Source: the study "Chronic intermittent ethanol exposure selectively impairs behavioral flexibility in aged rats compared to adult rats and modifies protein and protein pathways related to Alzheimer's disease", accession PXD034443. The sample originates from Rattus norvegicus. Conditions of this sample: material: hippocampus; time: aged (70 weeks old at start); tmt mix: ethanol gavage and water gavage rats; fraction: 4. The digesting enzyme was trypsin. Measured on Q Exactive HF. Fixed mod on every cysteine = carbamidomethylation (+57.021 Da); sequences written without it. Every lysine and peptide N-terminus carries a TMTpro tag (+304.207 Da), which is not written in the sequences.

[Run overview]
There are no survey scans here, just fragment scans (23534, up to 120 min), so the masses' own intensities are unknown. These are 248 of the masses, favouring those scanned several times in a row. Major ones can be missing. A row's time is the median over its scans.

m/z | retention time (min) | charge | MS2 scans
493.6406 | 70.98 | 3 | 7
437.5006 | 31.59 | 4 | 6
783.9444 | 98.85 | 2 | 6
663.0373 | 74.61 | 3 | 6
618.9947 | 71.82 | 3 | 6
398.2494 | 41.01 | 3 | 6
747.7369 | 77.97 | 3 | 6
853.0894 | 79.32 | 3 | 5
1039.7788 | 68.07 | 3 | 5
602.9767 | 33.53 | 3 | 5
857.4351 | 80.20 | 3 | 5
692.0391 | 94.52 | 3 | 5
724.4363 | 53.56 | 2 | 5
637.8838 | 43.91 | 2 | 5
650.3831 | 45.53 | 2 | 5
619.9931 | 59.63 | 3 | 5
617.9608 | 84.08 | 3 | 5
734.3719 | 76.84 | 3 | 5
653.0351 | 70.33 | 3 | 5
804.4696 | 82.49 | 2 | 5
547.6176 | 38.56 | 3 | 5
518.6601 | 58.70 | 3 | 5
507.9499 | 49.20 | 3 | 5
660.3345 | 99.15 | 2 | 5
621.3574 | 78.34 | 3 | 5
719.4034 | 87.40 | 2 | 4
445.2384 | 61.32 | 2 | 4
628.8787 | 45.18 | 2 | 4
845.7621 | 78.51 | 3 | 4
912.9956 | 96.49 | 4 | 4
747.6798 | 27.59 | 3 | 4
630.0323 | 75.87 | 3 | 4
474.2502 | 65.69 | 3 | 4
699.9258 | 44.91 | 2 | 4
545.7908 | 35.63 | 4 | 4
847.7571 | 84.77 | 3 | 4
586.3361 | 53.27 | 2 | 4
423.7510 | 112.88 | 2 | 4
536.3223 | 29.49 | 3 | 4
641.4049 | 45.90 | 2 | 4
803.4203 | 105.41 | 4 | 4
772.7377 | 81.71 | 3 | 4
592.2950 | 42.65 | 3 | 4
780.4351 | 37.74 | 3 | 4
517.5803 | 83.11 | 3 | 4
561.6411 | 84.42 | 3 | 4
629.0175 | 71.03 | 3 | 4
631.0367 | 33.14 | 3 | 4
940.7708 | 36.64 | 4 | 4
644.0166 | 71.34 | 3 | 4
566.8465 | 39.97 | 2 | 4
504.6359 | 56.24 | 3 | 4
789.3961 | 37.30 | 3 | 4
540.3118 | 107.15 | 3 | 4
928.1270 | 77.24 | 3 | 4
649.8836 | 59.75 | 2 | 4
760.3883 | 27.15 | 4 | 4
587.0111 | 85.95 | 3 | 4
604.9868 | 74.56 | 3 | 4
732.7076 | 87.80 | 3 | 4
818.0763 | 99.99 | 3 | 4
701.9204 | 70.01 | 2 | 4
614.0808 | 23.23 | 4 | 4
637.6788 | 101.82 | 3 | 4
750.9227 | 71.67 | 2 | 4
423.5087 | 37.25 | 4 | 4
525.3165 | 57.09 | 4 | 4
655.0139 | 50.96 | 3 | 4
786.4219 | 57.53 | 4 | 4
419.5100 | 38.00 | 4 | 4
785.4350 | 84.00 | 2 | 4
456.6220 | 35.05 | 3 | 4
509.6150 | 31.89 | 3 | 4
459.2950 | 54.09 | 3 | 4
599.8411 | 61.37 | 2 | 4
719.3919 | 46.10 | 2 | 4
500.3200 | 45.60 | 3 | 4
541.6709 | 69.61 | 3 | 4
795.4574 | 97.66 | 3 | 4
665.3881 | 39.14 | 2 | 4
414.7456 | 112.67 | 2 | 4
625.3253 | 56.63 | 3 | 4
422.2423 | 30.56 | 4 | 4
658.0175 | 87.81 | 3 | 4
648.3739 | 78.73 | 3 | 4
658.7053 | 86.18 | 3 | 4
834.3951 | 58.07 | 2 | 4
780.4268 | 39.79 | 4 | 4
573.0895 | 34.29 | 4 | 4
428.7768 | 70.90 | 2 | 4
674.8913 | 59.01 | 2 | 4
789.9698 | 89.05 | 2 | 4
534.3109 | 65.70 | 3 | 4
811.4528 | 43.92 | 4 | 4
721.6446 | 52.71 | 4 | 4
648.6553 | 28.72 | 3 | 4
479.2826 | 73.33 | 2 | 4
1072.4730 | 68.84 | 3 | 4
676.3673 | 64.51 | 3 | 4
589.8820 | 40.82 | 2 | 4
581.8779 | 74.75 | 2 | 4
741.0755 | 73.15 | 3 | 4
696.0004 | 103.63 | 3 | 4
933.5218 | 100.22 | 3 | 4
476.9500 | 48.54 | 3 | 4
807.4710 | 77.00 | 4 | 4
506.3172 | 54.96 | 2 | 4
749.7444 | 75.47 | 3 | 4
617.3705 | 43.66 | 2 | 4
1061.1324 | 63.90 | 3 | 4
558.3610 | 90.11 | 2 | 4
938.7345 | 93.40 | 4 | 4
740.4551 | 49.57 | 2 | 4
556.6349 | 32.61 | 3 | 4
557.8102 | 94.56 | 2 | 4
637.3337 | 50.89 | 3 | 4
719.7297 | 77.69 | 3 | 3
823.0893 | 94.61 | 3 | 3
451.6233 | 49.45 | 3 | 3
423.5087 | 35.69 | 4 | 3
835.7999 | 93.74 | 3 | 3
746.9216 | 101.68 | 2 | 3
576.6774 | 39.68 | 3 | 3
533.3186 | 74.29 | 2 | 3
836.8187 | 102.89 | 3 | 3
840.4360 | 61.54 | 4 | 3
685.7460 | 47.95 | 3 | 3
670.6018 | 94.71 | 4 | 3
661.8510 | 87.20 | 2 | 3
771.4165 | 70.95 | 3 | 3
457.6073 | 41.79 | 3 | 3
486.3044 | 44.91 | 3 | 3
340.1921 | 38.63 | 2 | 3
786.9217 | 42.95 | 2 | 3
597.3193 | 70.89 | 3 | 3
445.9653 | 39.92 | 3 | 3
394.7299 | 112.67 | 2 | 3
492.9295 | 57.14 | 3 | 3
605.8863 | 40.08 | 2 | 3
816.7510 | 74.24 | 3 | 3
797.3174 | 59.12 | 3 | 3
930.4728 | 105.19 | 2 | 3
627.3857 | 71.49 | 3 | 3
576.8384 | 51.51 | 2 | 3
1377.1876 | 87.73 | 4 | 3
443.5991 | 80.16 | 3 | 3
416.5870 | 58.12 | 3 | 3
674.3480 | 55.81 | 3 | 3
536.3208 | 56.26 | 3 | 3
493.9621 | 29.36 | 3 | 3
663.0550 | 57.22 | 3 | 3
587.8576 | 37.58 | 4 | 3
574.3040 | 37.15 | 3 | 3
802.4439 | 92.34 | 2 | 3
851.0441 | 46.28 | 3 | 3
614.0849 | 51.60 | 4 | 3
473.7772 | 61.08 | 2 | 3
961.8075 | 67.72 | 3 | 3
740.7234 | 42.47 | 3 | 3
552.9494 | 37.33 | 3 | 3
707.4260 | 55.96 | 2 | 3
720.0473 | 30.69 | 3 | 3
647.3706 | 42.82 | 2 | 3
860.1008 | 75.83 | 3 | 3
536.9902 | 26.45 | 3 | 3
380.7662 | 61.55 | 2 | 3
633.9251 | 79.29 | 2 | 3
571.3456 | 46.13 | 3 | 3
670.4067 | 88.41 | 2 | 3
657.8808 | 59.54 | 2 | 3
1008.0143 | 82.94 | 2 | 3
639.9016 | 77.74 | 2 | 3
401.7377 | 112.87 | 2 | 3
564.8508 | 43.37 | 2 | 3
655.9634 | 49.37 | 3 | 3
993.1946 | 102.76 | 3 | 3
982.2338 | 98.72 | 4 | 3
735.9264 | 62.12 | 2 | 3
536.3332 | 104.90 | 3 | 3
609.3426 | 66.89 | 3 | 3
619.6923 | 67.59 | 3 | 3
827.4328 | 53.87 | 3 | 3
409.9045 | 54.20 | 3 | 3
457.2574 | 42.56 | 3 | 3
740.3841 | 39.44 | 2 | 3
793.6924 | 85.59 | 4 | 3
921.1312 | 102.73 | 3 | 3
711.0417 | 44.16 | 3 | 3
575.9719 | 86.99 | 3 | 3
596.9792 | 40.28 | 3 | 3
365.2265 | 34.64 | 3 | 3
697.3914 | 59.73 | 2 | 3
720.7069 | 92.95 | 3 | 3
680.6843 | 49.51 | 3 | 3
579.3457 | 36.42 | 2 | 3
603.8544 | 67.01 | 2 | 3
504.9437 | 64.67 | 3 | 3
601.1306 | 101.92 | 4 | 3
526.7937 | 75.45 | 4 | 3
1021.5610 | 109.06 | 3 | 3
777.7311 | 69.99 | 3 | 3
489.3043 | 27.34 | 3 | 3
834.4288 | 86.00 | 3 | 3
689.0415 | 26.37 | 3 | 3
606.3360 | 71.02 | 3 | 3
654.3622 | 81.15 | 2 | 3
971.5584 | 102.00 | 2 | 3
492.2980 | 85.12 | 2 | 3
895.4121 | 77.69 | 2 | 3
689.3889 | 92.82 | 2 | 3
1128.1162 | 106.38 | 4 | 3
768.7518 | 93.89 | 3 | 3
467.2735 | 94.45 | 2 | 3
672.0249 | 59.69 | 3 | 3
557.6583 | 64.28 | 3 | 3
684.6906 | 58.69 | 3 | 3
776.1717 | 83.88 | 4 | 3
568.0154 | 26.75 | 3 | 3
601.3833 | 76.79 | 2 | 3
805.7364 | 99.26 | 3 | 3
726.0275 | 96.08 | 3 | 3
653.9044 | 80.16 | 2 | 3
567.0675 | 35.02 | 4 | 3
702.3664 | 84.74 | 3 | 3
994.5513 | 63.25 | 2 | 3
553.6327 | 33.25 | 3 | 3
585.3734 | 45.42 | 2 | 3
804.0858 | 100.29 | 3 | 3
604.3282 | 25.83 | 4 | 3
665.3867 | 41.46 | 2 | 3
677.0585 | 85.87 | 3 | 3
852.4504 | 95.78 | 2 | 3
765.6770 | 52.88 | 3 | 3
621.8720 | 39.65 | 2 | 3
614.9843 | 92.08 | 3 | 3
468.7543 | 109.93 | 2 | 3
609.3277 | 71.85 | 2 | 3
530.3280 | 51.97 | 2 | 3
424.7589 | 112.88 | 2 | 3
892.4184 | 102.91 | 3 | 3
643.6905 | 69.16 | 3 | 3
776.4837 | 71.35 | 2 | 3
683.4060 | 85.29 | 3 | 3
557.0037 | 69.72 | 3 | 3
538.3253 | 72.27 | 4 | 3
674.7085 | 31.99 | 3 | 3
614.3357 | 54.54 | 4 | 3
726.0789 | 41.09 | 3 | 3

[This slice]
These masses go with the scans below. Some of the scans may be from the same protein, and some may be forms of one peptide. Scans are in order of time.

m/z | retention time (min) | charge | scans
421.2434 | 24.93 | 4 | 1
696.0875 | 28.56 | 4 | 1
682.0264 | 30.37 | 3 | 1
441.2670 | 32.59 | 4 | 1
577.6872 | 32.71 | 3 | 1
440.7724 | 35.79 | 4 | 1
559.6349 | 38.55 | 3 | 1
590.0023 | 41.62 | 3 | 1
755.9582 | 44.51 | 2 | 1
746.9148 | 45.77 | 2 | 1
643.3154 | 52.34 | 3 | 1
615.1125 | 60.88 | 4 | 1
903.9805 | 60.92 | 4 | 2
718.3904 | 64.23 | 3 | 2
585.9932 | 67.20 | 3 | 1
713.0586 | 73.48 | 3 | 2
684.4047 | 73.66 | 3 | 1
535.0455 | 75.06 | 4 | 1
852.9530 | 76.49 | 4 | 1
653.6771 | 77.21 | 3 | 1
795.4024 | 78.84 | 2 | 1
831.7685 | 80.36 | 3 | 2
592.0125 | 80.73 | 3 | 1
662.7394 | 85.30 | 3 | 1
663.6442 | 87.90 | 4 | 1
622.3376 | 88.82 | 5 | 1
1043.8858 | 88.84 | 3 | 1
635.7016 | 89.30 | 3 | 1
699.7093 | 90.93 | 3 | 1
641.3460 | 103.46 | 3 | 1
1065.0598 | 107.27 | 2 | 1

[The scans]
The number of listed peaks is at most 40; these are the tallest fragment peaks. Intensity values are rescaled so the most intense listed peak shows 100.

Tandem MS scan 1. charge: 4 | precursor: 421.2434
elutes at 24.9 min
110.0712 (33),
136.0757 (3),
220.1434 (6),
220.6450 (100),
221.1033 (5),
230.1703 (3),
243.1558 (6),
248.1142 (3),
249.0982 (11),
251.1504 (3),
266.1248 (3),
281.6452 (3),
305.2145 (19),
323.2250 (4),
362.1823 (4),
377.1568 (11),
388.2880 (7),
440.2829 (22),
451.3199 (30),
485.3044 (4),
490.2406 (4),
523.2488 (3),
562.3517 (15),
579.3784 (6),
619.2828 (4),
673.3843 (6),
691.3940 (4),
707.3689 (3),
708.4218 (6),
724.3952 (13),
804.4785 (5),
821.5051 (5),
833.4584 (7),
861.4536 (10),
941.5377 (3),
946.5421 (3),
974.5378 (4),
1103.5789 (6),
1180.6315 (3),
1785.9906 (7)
Peak labels: 110.0712 immonium H | 136.0757 immonium Y | 251.1504 int(HL) | 266.1248 int(QH) | 305.2145 whole tag | 440.2829 a1+ | 451.3199 y1+ | 562.3517 y2-NH3+ | 579.3784 y2+ | 691.3940 y3-NH3+ | 707.3689 b3-NH3+ | 708.4218 y3+ | 724.3952 b3+ | 804.4785 y4-NH3+ | 821.5051 y4+ | 833.4584 a4+ | 861.4536 b4+ | 941.5377 y5-NH3+ | 946.5421 a5+ | 974.5378 b5+ | 1103.5789 b6+
Putative peptide: YQQHLEQK
Probability correct: 0.99
Protein: WD repeat domain 47 (Wdr47, G3V9M3)

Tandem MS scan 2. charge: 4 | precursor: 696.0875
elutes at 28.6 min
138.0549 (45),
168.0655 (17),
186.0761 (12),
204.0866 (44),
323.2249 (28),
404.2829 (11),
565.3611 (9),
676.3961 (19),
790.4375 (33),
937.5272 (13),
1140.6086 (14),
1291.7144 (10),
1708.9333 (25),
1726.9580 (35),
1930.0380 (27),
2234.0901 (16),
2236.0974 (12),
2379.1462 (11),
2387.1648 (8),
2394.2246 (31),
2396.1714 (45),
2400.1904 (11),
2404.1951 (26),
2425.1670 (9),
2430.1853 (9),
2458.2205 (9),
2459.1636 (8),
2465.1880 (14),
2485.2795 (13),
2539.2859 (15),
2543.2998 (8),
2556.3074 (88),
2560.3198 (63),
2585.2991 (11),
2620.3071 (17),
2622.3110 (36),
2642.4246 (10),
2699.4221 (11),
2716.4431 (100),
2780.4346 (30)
Peak labels: 138.0549 HexNAc fragment oxonium | 168.0655 HexNAc-2H2O oxonium | 186.0761 HexNAc-H2O oxonium | 204.0866 HexNAc oxonium | 404.2829 b1+ | 565.3611 y2+ | 676.3961 b4+ | 790.4375 b5+ | 937.5272 y6+ | 1726.9580 Y0+ | 1930.0380 Y1+
Putative peptide: VSGQNPTSSN[+1054.3700]K
Probability correct: 0.90
Protein: Thy-1 membrane glycoprotein (Thy1, P01830)

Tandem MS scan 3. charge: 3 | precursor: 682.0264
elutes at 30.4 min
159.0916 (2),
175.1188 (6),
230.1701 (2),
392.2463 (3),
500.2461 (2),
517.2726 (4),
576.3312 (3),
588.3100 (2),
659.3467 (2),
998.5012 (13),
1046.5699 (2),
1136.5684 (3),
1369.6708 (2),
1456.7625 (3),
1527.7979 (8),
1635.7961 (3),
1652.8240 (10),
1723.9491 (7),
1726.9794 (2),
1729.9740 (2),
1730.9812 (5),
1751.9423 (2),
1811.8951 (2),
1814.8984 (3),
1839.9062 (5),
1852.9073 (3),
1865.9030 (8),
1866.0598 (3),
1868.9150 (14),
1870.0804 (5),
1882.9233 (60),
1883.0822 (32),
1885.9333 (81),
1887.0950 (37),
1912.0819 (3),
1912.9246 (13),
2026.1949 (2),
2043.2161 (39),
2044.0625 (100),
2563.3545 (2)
Peak labels: 159.0916 immonium W | 175.1188 y1+ | 392.2463 b1+ | 500.2461 y5-NH3+ | 517.2726 y5+ | 576.3312 b3+ | 588.3100 y6+ | 659.3467 y7+ | 998.5012 y10+ | 1046.5699 b6+ | 1456.7625 b10+ | 1527.7979 b11+ | 1635.7961 y15-NH3+ | 1652.8240 y15+ | 2044.0625 p+
Putative peptide: SPSWQRPNQAAPSTGR
Probability correct: 0.90
Protein: PDZ and LIM domain protein 5 (Pdlim5, Q62920)

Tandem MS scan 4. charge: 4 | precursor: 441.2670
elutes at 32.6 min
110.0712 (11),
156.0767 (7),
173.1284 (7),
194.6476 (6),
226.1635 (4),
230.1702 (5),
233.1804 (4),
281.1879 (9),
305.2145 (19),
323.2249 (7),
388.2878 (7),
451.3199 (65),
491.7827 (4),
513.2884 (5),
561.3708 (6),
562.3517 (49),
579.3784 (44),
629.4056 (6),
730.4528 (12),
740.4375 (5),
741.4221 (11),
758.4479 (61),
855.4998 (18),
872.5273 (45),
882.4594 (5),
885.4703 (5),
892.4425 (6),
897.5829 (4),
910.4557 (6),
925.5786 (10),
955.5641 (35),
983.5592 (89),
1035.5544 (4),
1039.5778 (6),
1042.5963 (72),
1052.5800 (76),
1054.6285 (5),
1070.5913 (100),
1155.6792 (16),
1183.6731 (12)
Peak labels: 226.1635 y1++ | 305.2145 whole tag | 451.3199 y1+ | 561.3708 y2-H2O+ | 562.3517 y2-NH3+ | 579.3784 y2+ | 629.4056 b3+ | 730.4528 a4+ | 740.4375 b4-H2O+ | 741.4221 b4-NH3+ | 758.4479 b4+ | 855.4998 b5+ | 955.5641 a6+ | 983.5592 b6+ | 1042.5963 a7+ | 1052.5800 b7-H2O+ | 1070.5913 b7+ | 1155.6792 a8+ | 1183.6731 b8+
Putative peptide: RPAEPQSLQK
Probability correct: 0.99
Protein: Multiple C2 and transmembrane domain-containing protein 1 (Mctp1, D4ABL6)

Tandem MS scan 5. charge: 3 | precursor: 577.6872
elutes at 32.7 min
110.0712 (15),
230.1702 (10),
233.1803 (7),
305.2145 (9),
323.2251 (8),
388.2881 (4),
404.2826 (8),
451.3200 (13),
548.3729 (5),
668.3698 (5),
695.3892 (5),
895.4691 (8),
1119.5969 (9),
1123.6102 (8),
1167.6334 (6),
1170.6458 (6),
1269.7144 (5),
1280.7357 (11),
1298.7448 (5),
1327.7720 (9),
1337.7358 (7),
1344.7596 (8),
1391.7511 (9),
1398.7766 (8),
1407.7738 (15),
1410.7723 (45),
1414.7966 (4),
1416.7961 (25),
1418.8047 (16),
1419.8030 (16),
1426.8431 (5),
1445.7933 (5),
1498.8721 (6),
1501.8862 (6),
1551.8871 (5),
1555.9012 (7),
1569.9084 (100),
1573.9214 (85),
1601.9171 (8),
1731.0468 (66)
Peak labels: 305.2145 whole tag | 404.2826 b1+ | 451.3200 y1+ | 695.3892 y3+ | 895.4691 y5+ | 1280.7357 b6+ | 1327.7720 y6+ | 1731.0468 p+
Putative peptide: VKAEEDK
Probability correct: 0.90
Protein: Ras-related protein Ral-B (Ralb, P36860)

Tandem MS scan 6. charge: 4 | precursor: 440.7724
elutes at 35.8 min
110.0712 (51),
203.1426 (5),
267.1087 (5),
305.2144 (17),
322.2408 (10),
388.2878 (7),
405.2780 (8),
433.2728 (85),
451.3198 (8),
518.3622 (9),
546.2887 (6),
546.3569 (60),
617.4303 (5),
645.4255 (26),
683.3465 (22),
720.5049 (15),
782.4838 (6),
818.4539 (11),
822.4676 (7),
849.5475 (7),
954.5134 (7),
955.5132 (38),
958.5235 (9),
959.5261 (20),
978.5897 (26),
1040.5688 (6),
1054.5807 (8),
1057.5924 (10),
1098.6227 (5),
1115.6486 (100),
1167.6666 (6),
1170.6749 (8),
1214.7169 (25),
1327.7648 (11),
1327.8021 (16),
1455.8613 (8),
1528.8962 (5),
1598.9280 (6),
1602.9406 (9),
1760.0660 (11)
Peak labels: 110.0712 immonium H | 203.1426 y2+++ | 267.1087 int(HE) | 305.2144 whole tag | 405.2780 a1+ | 433.2728 b1+ | 451.3198 y1+ | 518.3622 a2+ | 546.3569 b2+ | 617.4303 a3+ | 645.4255 b3+ | 720.5049 y3+ | 782.4838 b4+ | 849.5475 y4+ | 978.5897 y5+ | 1040.5688 b6+ | 1098.6227 y6-NH3+ | 1115.6486 y6+ | 1214.7169 y7+ | 1327.8021 y8+ | 1760.0660 p+
Putative peptide: QLVHEELRK
Probability correct: 0.99
Protein: Serine/threonine-protein kinase MRCK beta (Cdc42bpb, Q7TT49)

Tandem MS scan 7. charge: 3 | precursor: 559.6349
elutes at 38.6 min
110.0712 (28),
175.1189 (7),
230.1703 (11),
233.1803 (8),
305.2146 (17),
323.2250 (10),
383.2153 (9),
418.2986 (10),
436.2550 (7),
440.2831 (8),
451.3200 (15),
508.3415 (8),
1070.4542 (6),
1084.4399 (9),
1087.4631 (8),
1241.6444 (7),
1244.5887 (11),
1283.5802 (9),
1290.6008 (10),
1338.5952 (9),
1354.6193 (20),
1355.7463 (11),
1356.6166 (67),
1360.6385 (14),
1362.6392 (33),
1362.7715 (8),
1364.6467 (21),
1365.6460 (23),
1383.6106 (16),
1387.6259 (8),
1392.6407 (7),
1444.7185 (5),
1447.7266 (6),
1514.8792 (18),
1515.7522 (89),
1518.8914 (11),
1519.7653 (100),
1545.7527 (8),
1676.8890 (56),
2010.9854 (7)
Peak labels: 305.2146 whole tag | 436.2550 b1+ | 451.3200 y1+ | 1241.6444 y11+ | 1676.8890 p+
Putative peptide: MGPGATAGGAEK plus a sodium ion in place of a proton (+21.982 Da), site not determined
Probability correct: 0.25
Next best: MAFDRDGEK (prob. 0.05)
Protein: Ras-related protein Rab-1A (Rab1A, Q6NYB7), if the peptide is right

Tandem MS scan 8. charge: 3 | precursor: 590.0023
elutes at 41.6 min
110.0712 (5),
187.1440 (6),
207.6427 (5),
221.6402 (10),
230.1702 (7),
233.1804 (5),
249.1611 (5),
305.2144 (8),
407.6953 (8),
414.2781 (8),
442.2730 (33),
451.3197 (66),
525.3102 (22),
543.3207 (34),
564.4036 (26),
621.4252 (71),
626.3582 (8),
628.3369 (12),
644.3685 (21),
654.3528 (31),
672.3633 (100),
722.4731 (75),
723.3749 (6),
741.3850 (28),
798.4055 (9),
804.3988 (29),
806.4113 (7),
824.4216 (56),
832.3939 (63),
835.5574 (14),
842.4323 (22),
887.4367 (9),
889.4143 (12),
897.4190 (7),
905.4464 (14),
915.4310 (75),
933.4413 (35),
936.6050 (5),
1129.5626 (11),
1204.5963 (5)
Peak labels: 110.0712 immonium H | 221.6402 b1++ | 305.2144 whole tag | 407.6953 b4-H2O++ | 414.2781 a1+ | 442.2730 b1+ | 451.3197 y1+ | 525.3102 b2-H2O+ | 543.3207 b2+ | 564.4036 y2+ | 621.4252 y3+ | 644.3685 a3+ | 654.3528 b3-H2O+ | 672.3633 b3+ | 722.4731 y4+ | 804.3988 a4+ | 832.3939 b4+ | 835.5574 y5+ | 905.4464 a5+ | 915.4310 b5-H2O+ | 933.4413 b5+ | 936.6050 y6+ | 1129.5626 b7-H2O+ | 1204.5963 b8+
Putative peptide: HTECTLTGLK
Probability correct: 0.99
Protein: Fibronectin type III and SPRY domain-containing protein 1 (Fsd1, A0A9K3Y875)

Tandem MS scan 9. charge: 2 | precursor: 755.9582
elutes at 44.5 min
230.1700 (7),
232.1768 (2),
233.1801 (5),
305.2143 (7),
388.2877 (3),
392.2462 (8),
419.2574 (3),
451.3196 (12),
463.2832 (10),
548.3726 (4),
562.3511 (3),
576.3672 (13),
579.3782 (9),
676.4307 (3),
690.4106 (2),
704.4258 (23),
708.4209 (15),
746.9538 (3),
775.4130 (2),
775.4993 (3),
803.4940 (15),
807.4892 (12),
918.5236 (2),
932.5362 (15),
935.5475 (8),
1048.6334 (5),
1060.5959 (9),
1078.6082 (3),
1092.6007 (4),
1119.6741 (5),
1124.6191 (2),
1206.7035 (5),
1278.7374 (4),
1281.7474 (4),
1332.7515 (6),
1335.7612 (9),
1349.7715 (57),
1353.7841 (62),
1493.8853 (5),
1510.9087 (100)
Peak labels: 305.2143 whole tag | 392.2462 b1+ | 451.3196 y1+ | 463.2832 b2+ | 548.3726 a3+ | 562.3511 y2-NH3+ | 576.3672 b3+ | 579.3782 y2+ | 676.4307 a4+ | 690.4106 y3-H2O+ | 704.4258 b4+ | 708.4209 y3+ | 746.9538 p-H2O++ | 775.4993 a5+ | 803.4940 b5+ | 807.4892 y4+ | 918.5236 y5-NH3+ | 932.5362 b6+ | 935.5475 y5+ | 1048.6334 y6+ | 1060.5959 b7+ | 1119.6741 y7+ | 1510.9087 p+
Putative peptide: SALQVEQK
Probability correct: 0.99
Protein: ArfGAP with SH3 domain, ankyrin repeat and PH domain 2 (Asap2, A0A8I6GLF1)

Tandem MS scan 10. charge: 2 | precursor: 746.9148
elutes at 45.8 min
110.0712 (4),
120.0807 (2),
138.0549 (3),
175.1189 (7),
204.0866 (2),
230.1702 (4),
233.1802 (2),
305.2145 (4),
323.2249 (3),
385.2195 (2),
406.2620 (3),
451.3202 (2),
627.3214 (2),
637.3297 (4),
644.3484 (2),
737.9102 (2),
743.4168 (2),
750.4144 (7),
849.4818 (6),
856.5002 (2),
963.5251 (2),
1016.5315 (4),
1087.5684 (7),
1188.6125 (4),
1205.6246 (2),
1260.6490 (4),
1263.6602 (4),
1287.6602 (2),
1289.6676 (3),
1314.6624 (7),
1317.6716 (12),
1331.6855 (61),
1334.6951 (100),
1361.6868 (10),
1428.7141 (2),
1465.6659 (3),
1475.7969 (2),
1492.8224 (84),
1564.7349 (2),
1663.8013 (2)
Peak labels: 175.1189 y1+ | 305.2145 whole tag | 385.2195 y3-NH3+ | 406.2620 b1+ | 627.3214 y5-NH3+ | 637.3297 b3+ | 644.3484 y5+ | 737.9102 p-H2O++ | 743.4168 y6+ | 750.4144 b4+ | 849.4818 b5+ | 856.5002 y7+ | 963.5251 b6+ | 1016.5315 y8+ | 1087.5684 y9+ | 1205.6246 b8+ | 1492.8224 p+
Putative peptide: TACLVNQNLR
Probability correct: 0.99
Protein: Thy-1 membrane glycoprotein (Thy1, P01830)

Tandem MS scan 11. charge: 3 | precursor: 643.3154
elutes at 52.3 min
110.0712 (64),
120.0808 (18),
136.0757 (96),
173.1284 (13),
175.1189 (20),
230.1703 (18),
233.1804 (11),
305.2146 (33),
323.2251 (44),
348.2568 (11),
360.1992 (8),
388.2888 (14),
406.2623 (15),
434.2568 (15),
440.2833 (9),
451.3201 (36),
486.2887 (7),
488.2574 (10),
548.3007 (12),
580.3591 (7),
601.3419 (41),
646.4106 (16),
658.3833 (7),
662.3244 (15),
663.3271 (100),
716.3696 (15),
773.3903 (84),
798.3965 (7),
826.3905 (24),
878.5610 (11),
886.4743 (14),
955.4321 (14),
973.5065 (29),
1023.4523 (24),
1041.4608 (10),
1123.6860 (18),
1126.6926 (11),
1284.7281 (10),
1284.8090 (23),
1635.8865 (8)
Peak labels: 136.0757 immonium Y | 175.1189 y1+ | 305.2146 whole tag | 360.1992 y3+ | 406.2623 a1+ | 434.2568 b1+ | 488.2574 y4+ | 548.3007 b2+ | 601.3419 y5+ | 663.3271 b3+ | 716.3696 y6+ | 773.3903 y7+ | 798.3965 a4+ | 826.3905 b4+ | 886.4743 y8+ | 955.4321 b5+ | 973.5065 y9+
Putative peptide: ENDYESIGDLQQGR
Probability correct: 0.99
Protein: Phosphoprotein associated with glycosphingolipid-enriched microdomains 1 (Pag1, Q9JM80)

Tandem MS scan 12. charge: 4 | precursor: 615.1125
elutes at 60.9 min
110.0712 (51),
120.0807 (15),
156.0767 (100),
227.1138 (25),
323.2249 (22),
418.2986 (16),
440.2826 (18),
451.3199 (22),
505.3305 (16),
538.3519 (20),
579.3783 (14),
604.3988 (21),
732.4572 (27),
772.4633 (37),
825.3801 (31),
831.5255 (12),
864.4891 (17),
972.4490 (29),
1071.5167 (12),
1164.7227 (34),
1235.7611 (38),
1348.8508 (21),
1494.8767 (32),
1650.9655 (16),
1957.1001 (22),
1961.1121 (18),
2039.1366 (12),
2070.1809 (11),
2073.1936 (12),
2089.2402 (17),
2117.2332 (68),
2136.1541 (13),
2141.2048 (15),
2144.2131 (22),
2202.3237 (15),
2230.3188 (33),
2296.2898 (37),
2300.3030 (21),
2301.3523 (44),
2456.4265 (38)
Peak labels: 451.3199 y1+ | 579.3783 y2+ | 1164.7227 b6+ | 1235.7611 b7+ | 1348.8508 b8+ | 2456.4265 p+
Putative peptide: KGAAIDALN[+0.9840]DGELQK with an M+1 precursor
Probability correct: 0.30
Next best: KGAAIDALNDGELQK with an M+2 precursor (prob. 0.20)
Protein: Hsc70-interacting protein (St13, P50503), if the peptide is right

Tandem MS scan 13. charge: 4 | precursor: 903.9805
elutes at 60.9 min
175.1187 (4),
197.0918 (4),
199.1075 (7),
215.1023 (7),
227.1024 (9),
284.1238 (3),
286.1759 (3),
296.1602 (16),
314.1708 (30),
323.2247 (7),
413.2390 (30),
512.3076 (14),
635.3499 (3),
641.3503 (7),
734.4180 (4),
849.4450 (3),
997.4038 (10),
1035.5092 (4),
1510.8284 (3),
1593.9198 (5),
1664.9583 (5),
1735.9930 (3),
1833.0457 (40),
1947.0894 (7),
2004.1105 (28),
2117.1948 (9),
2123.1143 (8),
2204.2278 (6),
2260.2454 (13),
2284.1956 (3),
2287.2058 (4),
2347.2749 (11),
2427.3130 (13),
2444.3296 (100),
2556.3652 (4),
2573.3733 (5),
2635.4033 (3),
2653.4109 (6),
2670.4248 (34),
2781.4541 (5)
Peak labels: no assignments
Putative peptide: unknown
Some peaks fit a peptide that may have been co-isolated: GLCVDGECVCEEPYTGEDCR, 3+, precursor 903.71. Ions: 175.1187 y1+ | 635.3499 b3+ | 734.4180 b4+ | 849.4450 b5+ | 997.4038 y8+ | 1035.5092 b7+

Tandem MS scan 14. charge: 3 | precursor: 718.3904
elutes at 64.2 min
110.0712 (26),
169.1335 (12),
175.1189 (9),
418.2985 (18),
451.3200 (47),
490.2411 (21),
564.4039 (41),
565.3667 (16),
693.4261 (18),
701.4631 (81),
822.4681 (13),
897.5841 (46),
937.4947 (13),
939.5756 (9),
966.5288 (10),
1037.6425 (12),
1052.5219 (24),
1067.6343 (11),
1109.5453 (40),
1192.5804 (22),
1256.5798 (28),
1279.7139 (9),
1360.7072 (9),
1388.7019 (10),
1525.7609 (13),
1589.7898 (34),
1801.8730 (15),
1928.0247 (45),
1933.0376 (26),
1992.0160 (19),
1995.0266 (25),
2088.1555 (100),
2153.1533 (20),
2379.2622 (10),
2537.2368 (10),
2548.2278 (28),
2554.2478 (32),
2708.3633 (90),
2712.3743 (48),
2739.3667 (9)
Peak labels: 110.0712 immonium H | 418.2985 b1+ | 451.3200 y1+ | 564.4039 y2+ | 565.3667 b2+ | 693.4261 b3+ | 701.4631 y3+ | 822.4681 b4+ | 897.5841 y5+ | 937.4947 b5+ | 1037.6425 y7-CH4SO+ | 1052.5219 b6+ | 1109.5453 b7+ | 1192.5804 b8-CH4SO+ | 1256.5798 b8+ | 1388.7019 b10-CH4SO+ | 1525.7609 b11-CH4SO+ | 2153.1533 p+
Putative peptide: LFQEDN[+0.9840]GM[+15.9949]PVHLK
Probability correct: 0.99
Protein: Cytochrome c oxidase subunit 7A2, mitochondrial (Cox7a2, P35171)

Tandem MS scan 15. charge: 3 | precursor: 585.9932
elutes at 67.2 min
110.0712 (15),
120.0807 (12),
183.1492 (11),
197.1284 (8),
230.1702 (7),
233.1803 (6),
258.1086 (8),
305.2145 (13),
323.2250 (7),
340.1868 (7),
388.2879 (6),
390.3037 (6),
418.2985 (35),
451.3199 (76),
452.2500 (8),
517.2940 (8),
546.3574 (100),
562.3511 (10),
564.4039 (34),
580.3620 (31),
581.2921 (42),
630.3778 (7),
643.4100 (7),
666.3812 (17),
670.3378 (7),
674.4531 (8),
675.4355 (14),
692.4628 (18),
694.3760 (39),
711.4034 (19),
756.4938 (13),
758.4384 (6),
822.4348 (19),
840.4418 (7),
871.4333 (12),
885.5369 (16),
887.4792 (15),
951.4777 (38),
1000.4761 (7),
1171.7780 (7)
Peak labels: 305.2145 whole tag | 340.1868 int(PLE) | 390.3037 a1+ | 418.2985 b1+ | 451.3199 y1+ | 546.3574 b2+ | 562.3511 y2-H2O+ | 580.3620 y2+ | 643.4100 b3+ | 694.3760 y3-NH3+ | 711.4034 y3+ | 756.4938 b4+ | 871.4333 y4+ | 885.5369 b5+ | 1000.4761 y5+
Putative peptide: IQPLECMEK
Probability correct: 0.99
Protein: WD repeat domain 47 (Wdr47, G3V9M3)

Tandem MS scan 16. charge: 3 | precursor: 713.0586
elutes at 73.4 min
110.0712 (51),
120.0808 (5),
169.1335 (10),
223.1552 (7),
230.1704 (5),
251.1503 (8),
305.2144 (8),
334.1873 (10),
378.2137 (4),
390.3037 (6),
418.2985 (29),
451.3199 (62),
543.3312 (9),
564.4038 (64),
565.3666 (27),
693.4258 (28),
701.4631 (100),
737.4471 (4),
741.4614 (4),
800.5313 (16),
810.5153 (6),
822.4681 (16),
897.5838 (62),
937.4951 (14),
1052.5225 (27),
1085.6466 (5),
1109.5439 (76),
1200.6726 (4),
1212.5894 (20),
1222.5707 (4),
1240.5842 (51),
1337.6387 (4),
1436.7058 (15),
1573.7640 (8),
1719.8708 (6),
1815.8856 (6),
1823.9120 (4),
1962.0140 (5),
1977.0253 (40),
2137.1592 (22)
Compared with scan 14, the neutral mass is about 16.00 Da lighter. Shared peaks include that scan's b4+, b5+, b6+, b7+, y1+, y2+, y3+ and y5+. Shifted by that mass: that scan's b8+ to 1240.5842.
Peak labels: 110.0712 immonium H | 120.0808 immonium F | 223.1552 int(HL-CO) | 251.1503 int(HL) | 305.2144 whole tag | 334.1873 int(PVH) | 390.3037 a1+ | 418.2985 b1+ | 451.3199 y1+ | 543.3312 y7++ | 564.4038 y2+ | 565.3666 b2+ | 693.4258 b3+ | 701.4631 y3+ | 800.5313 y4+ | 822.4681 b4+ | 897.5838 y5+ | 937.4951 b5+ | 1052.5225 b6+ | 1085.6466 y7+ | 1109.5439 b7+ | 1200.6726 y8+ | 1212.5894 a8+ | 1222.5707 b8-H2O+ | 1240.5842 b8+ | 1337.6387 b9+ | 1436.7058 b10+ | 1573.7640 b11+ | 1719.8708 y12+ | 2137.1592 p+
Putative peptide: LFQEDN[+0.9840]GMPVHLK
Probability correct: 0.99
Protein: Cytochrome c oxidase subunit 7A2, mitochondrial (Cox7a2, P35171)

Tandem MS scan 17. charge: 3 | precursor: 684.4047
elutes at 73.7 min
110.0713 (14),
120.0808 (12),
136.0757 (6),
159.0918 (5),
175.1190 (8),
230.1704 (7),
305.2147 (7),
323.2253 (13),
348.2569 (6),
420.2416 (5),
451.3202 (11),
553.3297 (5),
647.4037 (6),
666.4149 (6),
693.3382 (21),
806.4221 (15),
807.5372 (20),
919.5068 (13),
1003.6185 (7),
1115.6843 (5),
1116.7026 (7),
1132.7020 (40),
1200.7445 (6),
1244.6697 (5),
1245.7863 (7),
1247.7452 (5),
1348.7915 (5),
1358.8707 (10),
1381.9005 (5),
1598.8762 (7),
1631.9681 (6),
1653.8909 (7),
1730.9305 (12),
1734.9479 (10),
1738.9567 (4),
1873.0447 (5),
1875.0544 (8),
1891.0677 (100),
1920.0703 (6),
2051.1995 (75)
Peak labels: 175.1190 y1+ | 305.2147 whole tag | 420.2416 b1+ | 693.3382 b4+ | 806.4221 b5+ | 807.5372 y4+ | 919.5068 b6+ | 1115.6843 y7-NH3+ | 1132.7020 y7+ | 1244.6697 b9+ | 1245.7863 y8+ | 1358.8707 y9+ | 1631.9681 y12+ | 2051.1995 p+
Putative peptide: DSADLLPLDSLKR
Probability correct: 0.99
Protein: Nuclear receptor interacting protein 2 (Nrip2, A0A8I6APM8)

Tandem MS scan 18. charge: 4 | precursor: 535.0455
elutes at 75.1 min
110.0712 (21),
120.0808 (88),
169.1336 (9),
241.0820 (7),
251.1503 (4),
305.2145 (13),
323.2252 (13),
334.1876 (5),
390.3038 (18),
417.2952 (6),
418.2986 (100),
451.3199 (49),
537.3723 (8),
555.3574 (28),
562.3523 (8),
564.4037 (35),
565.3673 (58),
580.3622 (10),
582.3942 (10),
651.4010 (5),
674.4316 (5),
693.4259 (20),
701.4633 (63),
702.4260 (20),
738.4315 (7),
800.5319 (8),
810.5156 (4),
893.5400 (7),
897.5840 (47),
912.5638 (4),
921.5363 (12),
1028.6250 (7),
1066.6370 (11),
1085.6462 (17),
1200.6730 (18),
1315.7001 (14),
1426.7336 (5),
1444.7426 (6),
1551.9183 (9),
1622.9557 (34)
The same neutral mass as scan 16, at another charge, but 2 min later. Recurring here: that scan's b3+, y1+, y2+, y3+, y4+, y5+, y7+ and y8+.
Peak labels: 110.0712 immonium H | 120.0808 immonium F | 251.1503 int(HL) | 305.2145 whole tag | 334.1876 int(PVH) | 390.3038 a1+ | 418.2986 b1+ | 451.3199 y1+ | 537.3723 a2+ | 564.4037 y2+ | 565.3673 b2+ | 693.4259 b3+ | 701.4633 y3+ | 800.5319 y4+ | 897.5840 y5+ | 1028.6250 y6+ | 1085.6462 y7+ | 1200.6730 y8+ | 1315.7001 y9+ | 1426.7336 y10-H2O+ | 1444.7426 y10+
Putative peptide: LFQEDN[+0.9840]GMPVHLK
Probability correct: 0.98
Protein: Cytochrome c oxidase subunit 7A2, mitochondrial (Cox7a2, P35171)

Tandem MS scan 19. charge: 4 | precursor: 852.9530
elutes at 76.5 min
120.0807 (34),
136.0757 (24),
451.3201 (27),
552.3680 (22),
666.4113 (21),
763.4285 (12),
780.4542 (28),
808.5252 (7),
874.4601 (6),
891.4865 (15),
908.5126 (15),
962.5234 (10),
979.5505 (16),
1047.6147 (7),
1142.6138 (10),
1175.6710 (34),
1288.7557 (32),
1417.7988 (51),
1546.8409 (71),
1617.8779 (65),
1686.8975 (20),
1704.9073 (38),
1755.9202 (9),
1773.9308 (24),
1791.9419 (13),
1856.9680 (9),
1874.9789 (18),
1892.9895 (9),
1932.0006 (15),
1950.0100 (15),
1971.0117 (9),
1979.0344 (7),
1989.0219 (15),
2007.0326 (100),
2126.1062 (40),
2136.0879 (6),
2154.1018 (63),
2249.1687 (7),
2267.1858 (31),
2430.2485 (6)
Peak labels: 120.0807 immonium F | 136.0757 immonium Y | 451.3201 y1+ | 552.3680 y2+ | 666.4113 y3+ | 763.4285 y4-NH3+ | 780.4542 y4+ | 891.4865 y5-NH3+ | 908.5126 y5+ | 962.5234 y6-NH3+ | 979.5505 y6+ | 1047.6147 b7+ | 1142.6138 y7+ | 1175.6710 b8+ | 1288.7557 b9+ | 1417.7988 b10+ | 1546.8409 b11+ | 1617.8779 b12+ | 1686.8975 b13-H2O+ | 1704.9073 b13+ | 1773.9308 b14-H2O+ | 1791.9419 b14+ | 1874.9789 b15-H2O+ | 1892.9895 b15+ | 1932.0006 b16-H2O+ | 1950.0100 b16+ | 1979.0344 a17+ | 1989.0219 b17-H2O+ | 2007.0326 b17+ | 2126.1062 a18+ | 2136.0879 b18-H2O+ | 2154.1018 b18+ | 2249.1687 b19-H2O+ | 2267.1858 b19+ | 2430.2485 b20+
Putative peptide: RVESISAQLEEASSTGGFLYAQNNTK
Probability correct: 0.99
Protein: Kv channel-interacting protein 4 (Kcnip4, Q99MG9)

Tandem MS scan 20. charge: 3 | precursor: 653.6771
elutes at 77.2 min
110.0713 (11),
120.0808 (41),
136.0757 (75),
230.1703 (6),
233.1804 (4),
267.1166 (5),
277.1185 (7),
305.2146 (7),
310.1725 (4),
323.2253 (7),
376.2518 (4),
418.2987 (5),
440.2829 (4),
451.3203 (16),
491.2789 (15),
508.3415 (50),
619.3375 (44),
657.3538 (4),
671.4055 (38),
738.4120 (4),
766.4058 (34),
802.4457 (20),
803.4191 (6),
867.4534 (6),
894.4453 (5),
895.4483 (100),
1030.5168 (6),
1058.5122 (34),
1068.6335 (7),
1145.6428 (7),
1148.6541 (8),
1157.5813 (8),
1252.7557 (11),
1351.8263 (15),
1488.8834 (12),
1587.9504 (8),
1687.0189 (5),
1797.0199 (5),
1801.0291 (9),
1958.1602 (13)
Peak labels: 120.0808 immonium F | 136.0757 immonium Y | 277.1185 int(FE) | 305.2146 whole tag | 376.2518 b1+ | 451.3203 y1+ | 491.2789 b2+ | 508.3415 y2+ | 619.3375 b3+ | 671.4055 y3+ | 738.4120 a4+ | 766.4058 b4+ | 802.4457 y4+ | 867.4534 a5+ | 895.4483 b5+ | 1030.5168 a6+ | 1058.5122 b6+ | 1157.5813 b7+
Putative peptide: ADQFEYVMYGK
Probability correct: 0.99
Protein: RNA polymerase II, I and III subunit H (Polr2h, A0ABK0LLB2)

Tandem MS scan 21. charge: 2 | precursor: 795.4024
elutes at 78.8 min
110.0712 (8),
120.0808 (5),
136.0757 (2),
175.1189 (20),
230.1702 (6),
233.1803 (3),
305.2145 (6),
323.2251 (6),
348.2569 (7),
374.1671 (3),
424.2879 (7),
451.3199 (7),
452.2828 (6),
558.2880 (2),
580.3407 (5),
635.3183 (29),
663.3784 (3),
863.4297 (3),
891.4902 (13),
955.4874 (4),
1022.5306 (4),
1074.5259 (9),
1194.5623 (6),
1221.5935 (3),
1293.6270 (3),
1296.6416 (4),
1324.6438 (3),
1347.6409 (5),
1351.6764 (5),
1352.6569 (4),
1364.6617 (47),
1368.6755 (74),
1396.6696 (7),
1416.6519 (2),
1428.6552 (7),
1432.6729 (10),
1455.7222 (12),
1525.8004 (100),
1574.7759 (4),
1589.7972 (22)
Peak labels: 120.0808 immonium F | 175.1189 y1+ | 305.2145 whole tag | 374.1671 y3-NH3+ | 424.2879 a1+ | 452.2828 b1+ | 580.3407 b3+ | 635.3183 y5+ | 663.3784 b4-CH4SO+ | 863.4297 y7+ | 891.4902 b6-CH4SO+ | 955.4874 b6+ | 1022.5306 b7-CH4SO+ | 1074.5259 y10-CH4SO+ | 1589.7972 p+
Putative peptide: FGAM[+15.9949]LDMLTDR
Probability correct: 0.99
Protein: CDP-diacylglycerol--inositol 3-phosphatidyltransferase (Cdipt, P70500)

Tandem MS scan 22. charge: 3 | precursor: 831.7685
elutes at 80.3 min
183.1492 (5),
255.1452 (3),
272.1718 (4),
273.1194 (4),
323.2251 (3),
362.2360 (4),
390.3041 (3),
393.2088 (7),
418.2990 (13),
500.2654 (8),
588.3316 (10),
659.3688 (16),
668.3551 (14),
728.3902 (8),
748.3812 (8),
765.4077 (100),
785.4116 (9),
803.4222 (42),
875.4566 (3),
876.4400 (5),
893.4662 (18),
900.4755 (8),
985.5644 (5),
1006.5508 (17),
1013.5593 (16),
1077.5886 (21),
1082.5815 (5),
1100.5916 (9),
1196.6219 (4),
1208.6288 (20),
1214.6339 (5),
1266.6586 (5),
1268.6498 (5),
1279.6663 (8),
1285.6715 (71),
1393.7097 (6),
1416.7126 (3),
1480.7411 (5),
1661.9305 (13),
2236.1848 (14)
Peak labels: 255.1452 y2-NH3+ | 272.1718 y2+ | 273.1194 int(SNA) | 362.2360 b1+ | 500.2654 y4+ | 588.3316 b3+ | 659.3688 b4+ | 668.3551 y6+ | 728.3902 b5-H2O+ | 748.3812 y7-NH3+ | 765.4077 y7+ | 785.4116 b6-H2O+ | 803.4222 b6+ | 876.4400 y8-NH3+ | 893.4662 y8+ | 900.4755 b7+ | 985.5644 a8+ | 1006.5508 y9+ | 1013.5593 b8+ | 1077.5886 y10+ | 1082.5815 b9-H2O+ | 1100.5916 b9+ | 1196.6219 b10-H2O+ | 1208.6288 y11+ | 1214.6339 b10+ | 1268.6498 b11-NH3+ | 1279.6663 y12+ | 1285.6715 b11+ | 1393.7097 y13+ | 1416.7126 b12+ | 1480.7411 y14+
Putative peptide: GPEASGPLSNAMALQPPAPMPR
Probability correct: 0.99
Protein: ArfGAP with SH3 domain, ankyrin repeat and PH domain 2 (Asap2, A0A8I6GLF1)

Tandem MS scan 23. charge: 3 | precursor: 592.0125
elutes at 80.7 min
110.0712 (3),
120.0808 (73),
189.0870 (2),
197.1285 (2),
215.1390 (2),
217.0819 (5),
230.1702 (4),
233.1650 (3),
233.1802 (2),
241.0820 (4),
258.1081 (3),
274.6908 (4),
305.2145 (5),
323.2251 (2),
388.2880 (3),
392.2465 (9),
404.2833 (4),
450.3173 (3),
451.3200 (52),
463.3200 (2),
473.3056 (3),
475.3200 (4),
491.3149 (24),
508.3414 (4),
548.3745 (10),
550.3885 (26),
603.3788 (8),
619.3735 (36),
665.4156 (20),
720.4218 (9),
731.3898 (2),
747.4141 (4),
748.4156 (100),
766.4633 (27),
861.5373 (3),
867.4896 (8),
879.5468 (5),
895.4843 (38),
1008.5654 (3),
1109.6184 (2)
Peak labels: 120.0808 immonium F | 189.0870 int(TD-CO) | 197.1285 int(LT-H2O) | 215.1390 int(LT) | 217.0819 int(TD) | 258.1081 int(QE) | 305.2145 whole tag | 392.2465 b1+ | 451.3200 y1+ | 463.3200 a2+ | 473.3056 b2-H2O+ | 491.3149 b2+ | 550.3885 y2+ | 619.3735 b3+ | 665.4156 y3+ | 720.4218 a4+ | 731.3898 b4-NH3+ | 748.4156 b4+ | 766.4633 y4+ | 861.5373 y5-H2O+ | 867.4896 a5+ | 879.5468 y5+ | 895.4843 b5+ | 1008.5654 b6+ | 1109.6184 b7+
Putative peptide: SVQEFLTDVK
Probability correct: 0.99
Protein: Tyrosine-protein kinase BAZ1B (Baz1b, A6J0E2)

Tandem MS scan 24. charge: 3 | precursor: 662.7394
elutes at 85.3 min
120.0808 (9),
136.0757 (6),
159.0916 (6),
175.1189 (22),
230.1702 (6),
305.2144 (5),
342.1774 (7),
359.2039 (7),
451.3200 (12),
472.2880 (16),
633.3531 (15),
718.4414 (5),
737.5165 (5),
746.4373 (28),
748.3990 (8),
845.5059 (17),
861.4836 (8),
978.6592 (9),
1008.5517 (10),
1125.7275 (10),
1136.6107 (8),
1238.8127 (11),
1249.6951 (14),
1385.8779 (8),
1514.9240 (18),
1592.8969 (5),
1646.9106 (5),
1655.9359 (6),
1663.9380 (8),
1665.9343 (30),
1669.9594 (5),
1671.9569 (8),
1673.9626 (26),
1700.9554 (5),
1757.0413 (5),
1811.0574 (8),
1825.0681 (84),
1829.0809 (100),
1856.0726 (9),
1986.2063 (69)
Peak labels: 120.0808 immonium F | 175.1189 y1+ | 305.2144 whole tag | 342.1774 y3-NH3+ | 359.2039 y3+ | 472.2880 y4+ | 737.5165 b1+ | 748.3990 y6+ | 861.4836 y7+ | 978.6592 b3+ | 1008.5517 y8+ | 1125.7275 b4+ | 1136.6107 y9+ | 1238.8127 b5+ | 1249.6951 y10+ | 1385.8779 b6+ | 1514.9240 b7+ | 1986.2063 p+
Putative peptide: KLQFLFELPSR
Probability correct: 0.99
Protein: Vacuolar protein sorting-associated protein 51 homolog (Vps51, A6HZC7)

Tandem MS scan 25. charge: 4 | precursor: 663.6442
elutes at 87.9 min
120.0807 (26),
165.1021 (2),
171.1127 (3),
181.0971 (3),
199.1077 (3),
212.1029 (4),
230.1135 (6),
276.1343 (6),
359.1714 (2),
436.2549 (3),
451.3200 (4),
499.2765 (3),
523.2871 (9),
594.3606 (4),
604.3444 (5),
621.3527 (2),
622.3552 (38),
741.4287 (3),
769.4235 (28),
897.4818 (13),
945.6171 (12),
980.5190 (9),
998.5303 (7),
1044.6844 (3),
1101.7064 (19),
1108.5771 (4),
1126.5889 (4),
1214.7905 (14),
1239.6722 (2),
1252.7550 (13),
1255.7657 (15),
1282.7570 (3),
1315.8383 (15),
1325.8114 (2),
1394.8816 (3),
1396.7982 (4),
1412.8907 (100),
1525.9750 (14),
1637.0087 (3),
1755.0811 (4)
Peak labels: 120.0807 immonium F | 171.1127 int(LG) | 181.0971 int(PT-H2O) | 199.1077 int(PT) | 212.1029 int(QT-H2O) | 230.1135 int(QT) | 276.1343 int(FQ) | 436.2549 b1+ | 523.2871 b2+ | 594.3606 a3+ | 604.3444 b3-H2O+ | 622.3552 b3+ | 741.4287 a4+ | 769.4235 b4+ | 897.4818 b5+ | 945.6171 y6+ | 980.5190 b6-H2O+ | 998.5303 b6+ | 1044.6844 y7+ | 1101.7064 y8+ | 1108.5771 b7-H2O+ | 1126.5889 b7+ | 1214.7905 y9+ | 1239.6722 b8+ | 1315.8383 y10+ | 1394.8816 y11-H2O+ | 1412.8907 y11+ | 1525.9750 y12+ | 1637.0087 y13-NH3+ | 1755.0811 y14+
Putative peptide: MSVFQTQLPTLGVGALKPR
Probability correct: 0.99
Protein: SEC24 homolog A, COPII coat complex component (Sec24a, D3ZZA8)

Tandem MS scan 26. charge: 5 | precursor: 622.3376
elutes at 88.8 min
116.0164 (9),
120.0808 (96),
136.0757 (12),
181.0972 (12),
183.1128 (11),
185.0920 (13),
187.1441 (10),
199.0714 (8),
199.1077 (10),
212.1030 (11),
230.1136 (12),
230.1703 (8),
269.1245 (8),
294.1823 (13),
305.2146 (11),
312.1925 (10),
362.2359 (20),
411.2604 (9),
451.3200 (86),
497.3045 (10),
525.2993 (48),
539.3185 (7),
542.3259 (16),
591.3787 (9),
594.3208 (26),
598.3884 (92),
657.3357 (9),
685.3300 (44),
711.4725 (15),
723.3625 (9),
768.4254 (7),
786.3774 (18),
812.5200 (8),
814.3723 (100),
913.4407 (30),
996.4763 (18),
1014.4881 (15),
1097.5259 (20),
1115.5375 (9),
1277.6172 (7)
Peak labels: 120.0808 immonium F | 136.0757 immonium Y | 181.0972 int(TP-H2O) | 199.1077 int(TP) | 212.1030 int(QT-H2O) | 230.1136 int(QT) | 294.1823 int(PTL-H2O) | 305.2146 whole tag | 312.1925 int(PTL) | 362.2359 b1+ | 411.2604 int(PTLV) | 451.3200 y1+ | 497.3045 a2+ | 525.2993 b2+ | 539.3185 int(PTLVQ) | 598.3884 y2+ | 657.3357 a3+ | 685.3300 b3+ | 711.4725 y3+ | 786.3774 a4+ | 812.5200 y4+ | 814.3723 b4+ | 913.4407 b5+ | 996.4763 b6-H2O+ | 1014.4881 b6+ | 1097.5259 b7-H2O+ | 1115.5375 b7+
Putative peptide: GYCEVTTPTLVQTQVEGGATLFK
Probability correct: 0.99
Protein: Asparagine--tRNA ligase, cytoplasmic (Nars1, F1LPV0)

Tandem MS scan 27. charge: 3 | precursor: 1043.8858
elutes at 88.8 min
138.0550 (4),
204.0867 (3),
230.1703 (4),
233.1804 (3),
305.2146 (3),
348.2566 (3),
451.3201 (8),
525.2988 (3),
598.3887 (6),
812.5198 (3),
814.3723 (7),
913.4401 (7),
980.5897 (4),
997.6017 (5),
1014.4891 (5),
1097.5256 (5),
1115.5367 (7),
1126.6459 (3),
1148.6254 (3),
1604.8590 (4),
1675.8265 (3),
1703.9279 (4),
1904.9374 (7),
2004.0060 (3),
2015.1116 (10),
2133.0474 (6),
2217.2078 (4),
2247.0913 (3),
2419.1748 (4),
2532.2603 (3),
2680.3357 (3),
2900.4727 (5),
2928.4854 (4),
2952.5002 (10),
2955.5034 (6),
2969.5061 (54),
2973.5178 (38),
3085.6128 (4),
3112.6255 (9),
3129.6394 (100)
Peak labels: no assignments
Putative peptide: unidentified

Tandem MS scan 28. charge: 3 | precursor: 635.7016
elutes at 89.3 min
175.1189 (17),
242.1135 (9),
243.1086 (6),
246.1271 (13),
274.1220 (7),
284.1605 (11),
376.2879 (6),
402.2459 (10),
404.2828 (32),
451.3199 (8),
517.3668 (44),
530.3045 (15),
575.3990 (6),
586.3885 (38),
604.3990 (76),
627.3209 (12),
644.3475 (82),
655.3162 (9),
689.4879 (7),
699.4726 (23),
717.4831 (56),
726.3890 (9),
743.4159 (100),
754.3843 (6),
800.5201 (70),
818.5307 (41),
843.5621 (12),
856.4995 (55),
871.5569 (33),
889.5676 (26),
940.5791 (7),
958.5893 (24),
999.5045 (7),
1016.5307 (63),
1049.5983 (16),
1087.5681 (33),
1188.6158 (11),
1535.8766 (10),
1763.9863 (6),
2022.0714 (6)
Relative to scan 10, this peptide measures about 412.27 Da heavier. Recurring here: that scan's y1+, y5+, y6+, y7+, y8+ and y9+. Shifted by that mass: that scan's b1+ to 818.5307 (b5+ here), b3+ to 1049.5983 (b7+ here).
Peak labels: 175.1189 y1+ | 243.1086 int(NQ) | 246.1271 int(CL-CO) | 274.1220 int(CL) | 376.2879 a1+ | 402.2459 y3+ | 404.2828 b1+ | 517.3668 b2+ | 530.3045 y4+ | 586.3885 b3-H2O+ | 604.3990 b3+ | 627.3209 y5-NH3+ | 644.3475 y5+ | 689.4879 a4+ | 699.4726 b4-H2O+ | 717.4831 b4+ | 726.3890 y6-NH3+ | 743.4159 y6+ | 800.5201 b5-H2O+ | 818.5307 b5+ | 856.4995 y7+ | 871.5569 b6-H2O+ | 889.5676 b6+ | 999.5045 y8-NH3+ | 1016.5307 y8+ | 1049.5983 b7+ | 1087.5681 y9+ | 1188.6158 y10+
Putative peptide: VISLTACLVNQNLR
Probability correct: 0.99
Protein: Thy-1 membrane glycoprotein (Thy1, P01830)

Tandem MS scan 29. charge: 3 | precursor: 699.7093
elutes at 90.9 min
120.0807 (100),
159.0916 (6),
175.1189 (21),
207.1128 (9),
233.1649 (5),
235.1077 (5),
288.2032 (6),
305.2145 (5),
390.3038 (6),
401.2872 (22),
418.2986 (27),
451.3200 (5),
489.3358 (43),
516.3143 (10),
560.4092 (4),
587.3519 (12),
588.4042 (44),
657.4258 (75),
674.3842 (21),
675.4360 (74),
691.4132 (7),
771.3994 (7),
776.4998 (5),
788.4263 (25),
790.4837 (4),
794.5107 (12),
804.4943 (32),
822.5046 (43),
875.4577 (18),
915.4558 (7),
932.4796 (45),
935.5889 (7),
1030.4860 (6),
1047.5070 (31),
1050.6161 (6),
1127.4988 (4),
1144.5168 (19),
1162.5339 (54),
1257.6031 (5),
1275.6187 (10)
Peak labels: 120.0807 immonium F | 175.1189 y1+ | 207.1128 int(SF-CO) | 235.1077 int(SF) | 288.2032 y2+ | 305.2145 whole tag | 390.3038 a1+ | 401.2872 y3+ | 418.2986 b1+ | 489.3358 b2+ | 516.3143 y4+ | 560.4092 a3+ | 587.3519 y5+ | 588.4042 b3+ | 657.4258 b4-H2O+ | 674.3842 y6+ | 675.4360 b4+ | 771.3994 y7-NH3+ | 788.4263 y7+ | 794.5107 a5+ | 804.4943 b5-H2O+ | 822.5046 b5+ | 875.4577 y8+ | 915.4558 y9-NH3+ | 932.4796 y9+ | 935.5889 b6+ | 1030.4860 y10-NH3+ | 1047.5070 y10+ | 1050.6161 b7+ | 1144.5168 y11-H2O+ | 1162.5339 y11+ | 1257.6031 y12-H2O+ | 1275.6187 y12+
Putative peptide: IAVSFLDDGSNSADLIR
Probability correct: 0.99
Protein: RNA-binding protein 45 (Rbm45, Q8CFD1)

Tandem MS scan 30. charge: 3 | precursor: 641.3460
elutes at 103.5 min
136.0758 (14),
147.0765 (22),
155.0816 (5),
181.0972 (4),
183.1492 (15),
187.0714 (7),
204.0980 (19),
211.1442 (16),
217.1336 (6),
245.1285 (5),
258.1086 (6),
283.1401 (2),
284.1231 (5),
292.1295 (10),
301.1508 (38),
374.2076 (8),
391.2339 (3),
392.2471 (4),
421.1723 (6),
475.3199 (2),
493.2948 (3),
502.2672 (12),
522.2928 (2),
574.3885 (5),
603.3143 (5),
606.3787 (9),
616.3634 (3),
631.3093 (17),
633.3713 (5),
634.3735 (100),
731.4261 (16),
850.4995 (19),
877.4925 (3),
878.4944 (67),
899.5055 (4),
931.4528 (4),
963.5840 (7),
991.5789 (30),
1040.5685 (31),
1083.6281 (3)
Peak labels: 136.0758 immonium Y | 147.0765 y1+ | 155.0816 int(PG) | 183.1492 int(LP-CO) | 187.0714 y2-NH3+ | 204.0980 y2+ | 211.1442 int(LP) | 217.1336 int(PF-CO) | 245.1285 int(PF) | 258.1086 int(QE) | 283.1401 y3-H2O+ | 284.1231 y3-NH3+ | 292.1295 int(YQ) | 301.1508 y3+ | 374.2076 int(PLY) | 392.2471 b1+ | 421.1723 int(YQE) | 493.2948 a2+ | 502.2672 int(PLYQ) | 606.3787 a3+ | 616.3634 b3-H2O+ | 631.3093 int(PLYQE) | 634.3735 b3+ | 731.4261 b4+ | 850.4995 a5+ | 878.4944 b5+ | 931.4528 y8+ | 963.5840 a6+ | 991.5789 b6+
Putative peptide: SELPFLPLYQEPGQ
Probability correct: 0.99
Protein: Nuclear receptor interacting protein 2 (Nrip2, A0A8I6APM8)

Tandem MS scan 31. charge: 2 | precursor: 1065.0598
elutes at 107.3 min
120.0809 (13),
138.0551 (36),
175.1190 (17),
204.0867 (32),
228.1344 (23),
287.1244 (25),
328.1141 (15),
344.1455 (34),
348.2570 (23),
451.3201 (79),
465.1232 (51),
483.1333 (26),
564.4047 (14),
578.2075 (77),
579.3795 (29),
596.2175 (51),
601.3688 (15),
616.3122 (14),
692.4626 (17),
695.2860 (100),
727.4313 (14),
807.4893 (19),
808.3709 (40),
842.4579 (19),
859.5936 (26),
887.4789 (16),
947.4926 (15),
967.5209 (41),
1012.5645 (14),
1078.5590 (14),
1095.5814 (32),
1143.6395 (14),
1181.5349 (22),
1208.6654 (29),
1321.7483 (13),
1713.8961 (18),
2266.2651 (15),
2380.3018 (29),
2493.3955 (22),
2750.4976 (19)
Peak labels: no assignments
Putative peptide: unknown

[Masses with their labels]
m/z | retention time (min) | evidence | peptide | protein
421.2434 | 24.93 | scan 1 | YQQHLEQK | Wdr47
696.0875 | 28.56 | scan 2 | VSGQNPTSSN[+1054.3700]K | Thy1
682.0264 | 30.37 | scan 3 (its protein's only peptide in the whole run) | SPSWQRPNQAAPSTGR | Pdlim5 (rests on one peptide)
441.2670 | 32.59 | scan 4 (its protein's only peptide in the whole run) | RPAEPQSLQK | Mctp1 (rests on one peptide)
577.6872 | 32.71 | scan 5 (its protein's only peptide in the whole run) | VKAEEDK | Ralb (rests on one peptide)
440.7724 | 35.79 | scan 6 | QLVHEELRK | Cdc42bpb
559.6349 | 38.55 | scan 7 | MGPGATAGGAEK plus a sodium ion in place of a proton (+21.982 Da), site not determined (only a guess) | Rab1A, if the peptide is right
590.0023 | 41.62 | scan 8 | HTECTLTGLK | Fsd1
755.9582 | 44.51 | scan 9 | SALQVEQK | Asap2
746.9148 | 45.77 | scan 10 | TACLVNQNLR | Thy1
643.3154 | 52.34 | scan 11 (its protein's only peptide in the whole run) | ENDYESIGDLQQGR | Pag1 (rests on one peptide)
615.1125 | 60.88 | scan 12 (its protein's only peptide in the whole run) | KGAAIDALN[+0.9840]DGELQK with an M+1 precursor (only a guess) | St13, if the peptide is right (rests on one peptide)
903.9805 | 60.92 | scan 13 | no label | -
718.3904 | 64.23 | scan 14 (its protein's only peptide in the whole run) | LFQEDN[+0.9840]GM[+15.9949]PVHLK | Cox7a2 (rests on one peptide)
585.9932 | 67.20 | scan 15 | IQPLECMEK | Wdr47
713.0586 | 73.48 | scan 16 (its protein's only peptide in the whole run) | LFQEDN[+0.9840]GMPVHLK | Cox7a2 (rests on one peptide)
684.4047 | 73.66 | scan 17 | DSADLLPLDSLKR | Nrip2
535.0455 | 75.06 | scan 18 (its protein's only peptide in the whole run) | LFQEDN[+0.9840]GMPVHLK | Cox7a2 (rests on one peptide)
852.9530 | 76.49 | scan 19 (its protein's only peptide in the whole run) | RVESISAQLEEASSTGGFLYAQNNTK | Kcnip4 (rests on one peptide)
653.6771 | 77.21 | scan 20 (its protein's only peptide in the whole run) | ADQFEYVMYGK | Polr2h (rests on one peptide)
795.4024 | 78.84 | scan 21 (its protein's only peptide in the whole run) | FGAM[+15.9949]LDMLTDR | Cdipt (rests on one peptide)
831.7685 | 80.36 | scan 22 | GPEASGPLSNAMALQPPAPMPR | Asap2
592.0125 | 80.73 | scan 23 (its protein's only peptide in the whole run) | SVQEFLTDVK | Baz1b (rests on one peptide)
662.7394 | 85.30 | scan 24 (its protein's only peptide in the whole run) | KLQFLFELPSR | Vps51 (rests on one peptide)
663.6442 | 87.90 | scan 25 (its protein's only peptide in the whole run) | MSVFQTQLPTLGVGALKPR | Sec24a (rests on one peptide)
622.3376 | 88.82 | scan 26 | GYCEVTTPTLVQTQVEGGATLFK | Nars1
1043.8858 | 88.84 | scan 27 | no label | -
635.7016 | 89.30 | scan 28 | VISLTACLVNQNLR | Thy1
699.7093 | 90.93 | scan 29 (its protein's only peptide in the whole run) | IAVSFLDDGSNSADLIR | Rbm45 (rests on one peptide)
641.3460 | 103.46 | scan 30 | SELPFLPLYQEPGQ | Nrip2
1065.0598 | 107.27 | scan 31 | no label | -

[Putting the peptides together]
- Scans 1 and 15: 2 peptides of WD repeat domain 47 (Wdr47, G3V9M3). These scans cover residues 68-76 and 445-452 of its 928 residues.
- Scans 2, 10 and 28: 3 peptides of Thy-1 membrane glycoprotein (Thy1, P01830). These scans cover residues 22-35 and 108-118 of its 161 residues.
- Scans 9 and 22: 2 peptides of ArfGAP with SH3 domain, ankyrin repeat and PH domain 2 (Asap2, A0A8I6GLF1). These scans cover residues 275-282 and 913-934 of its 1003 residues.
- Scans 17 and 30: 2 peptides of Nuclear receptor interacting protein 2 (Nrip2, A0A8I6APM8). These scans cover residues 44-56 and 216-229 of its 229 residues.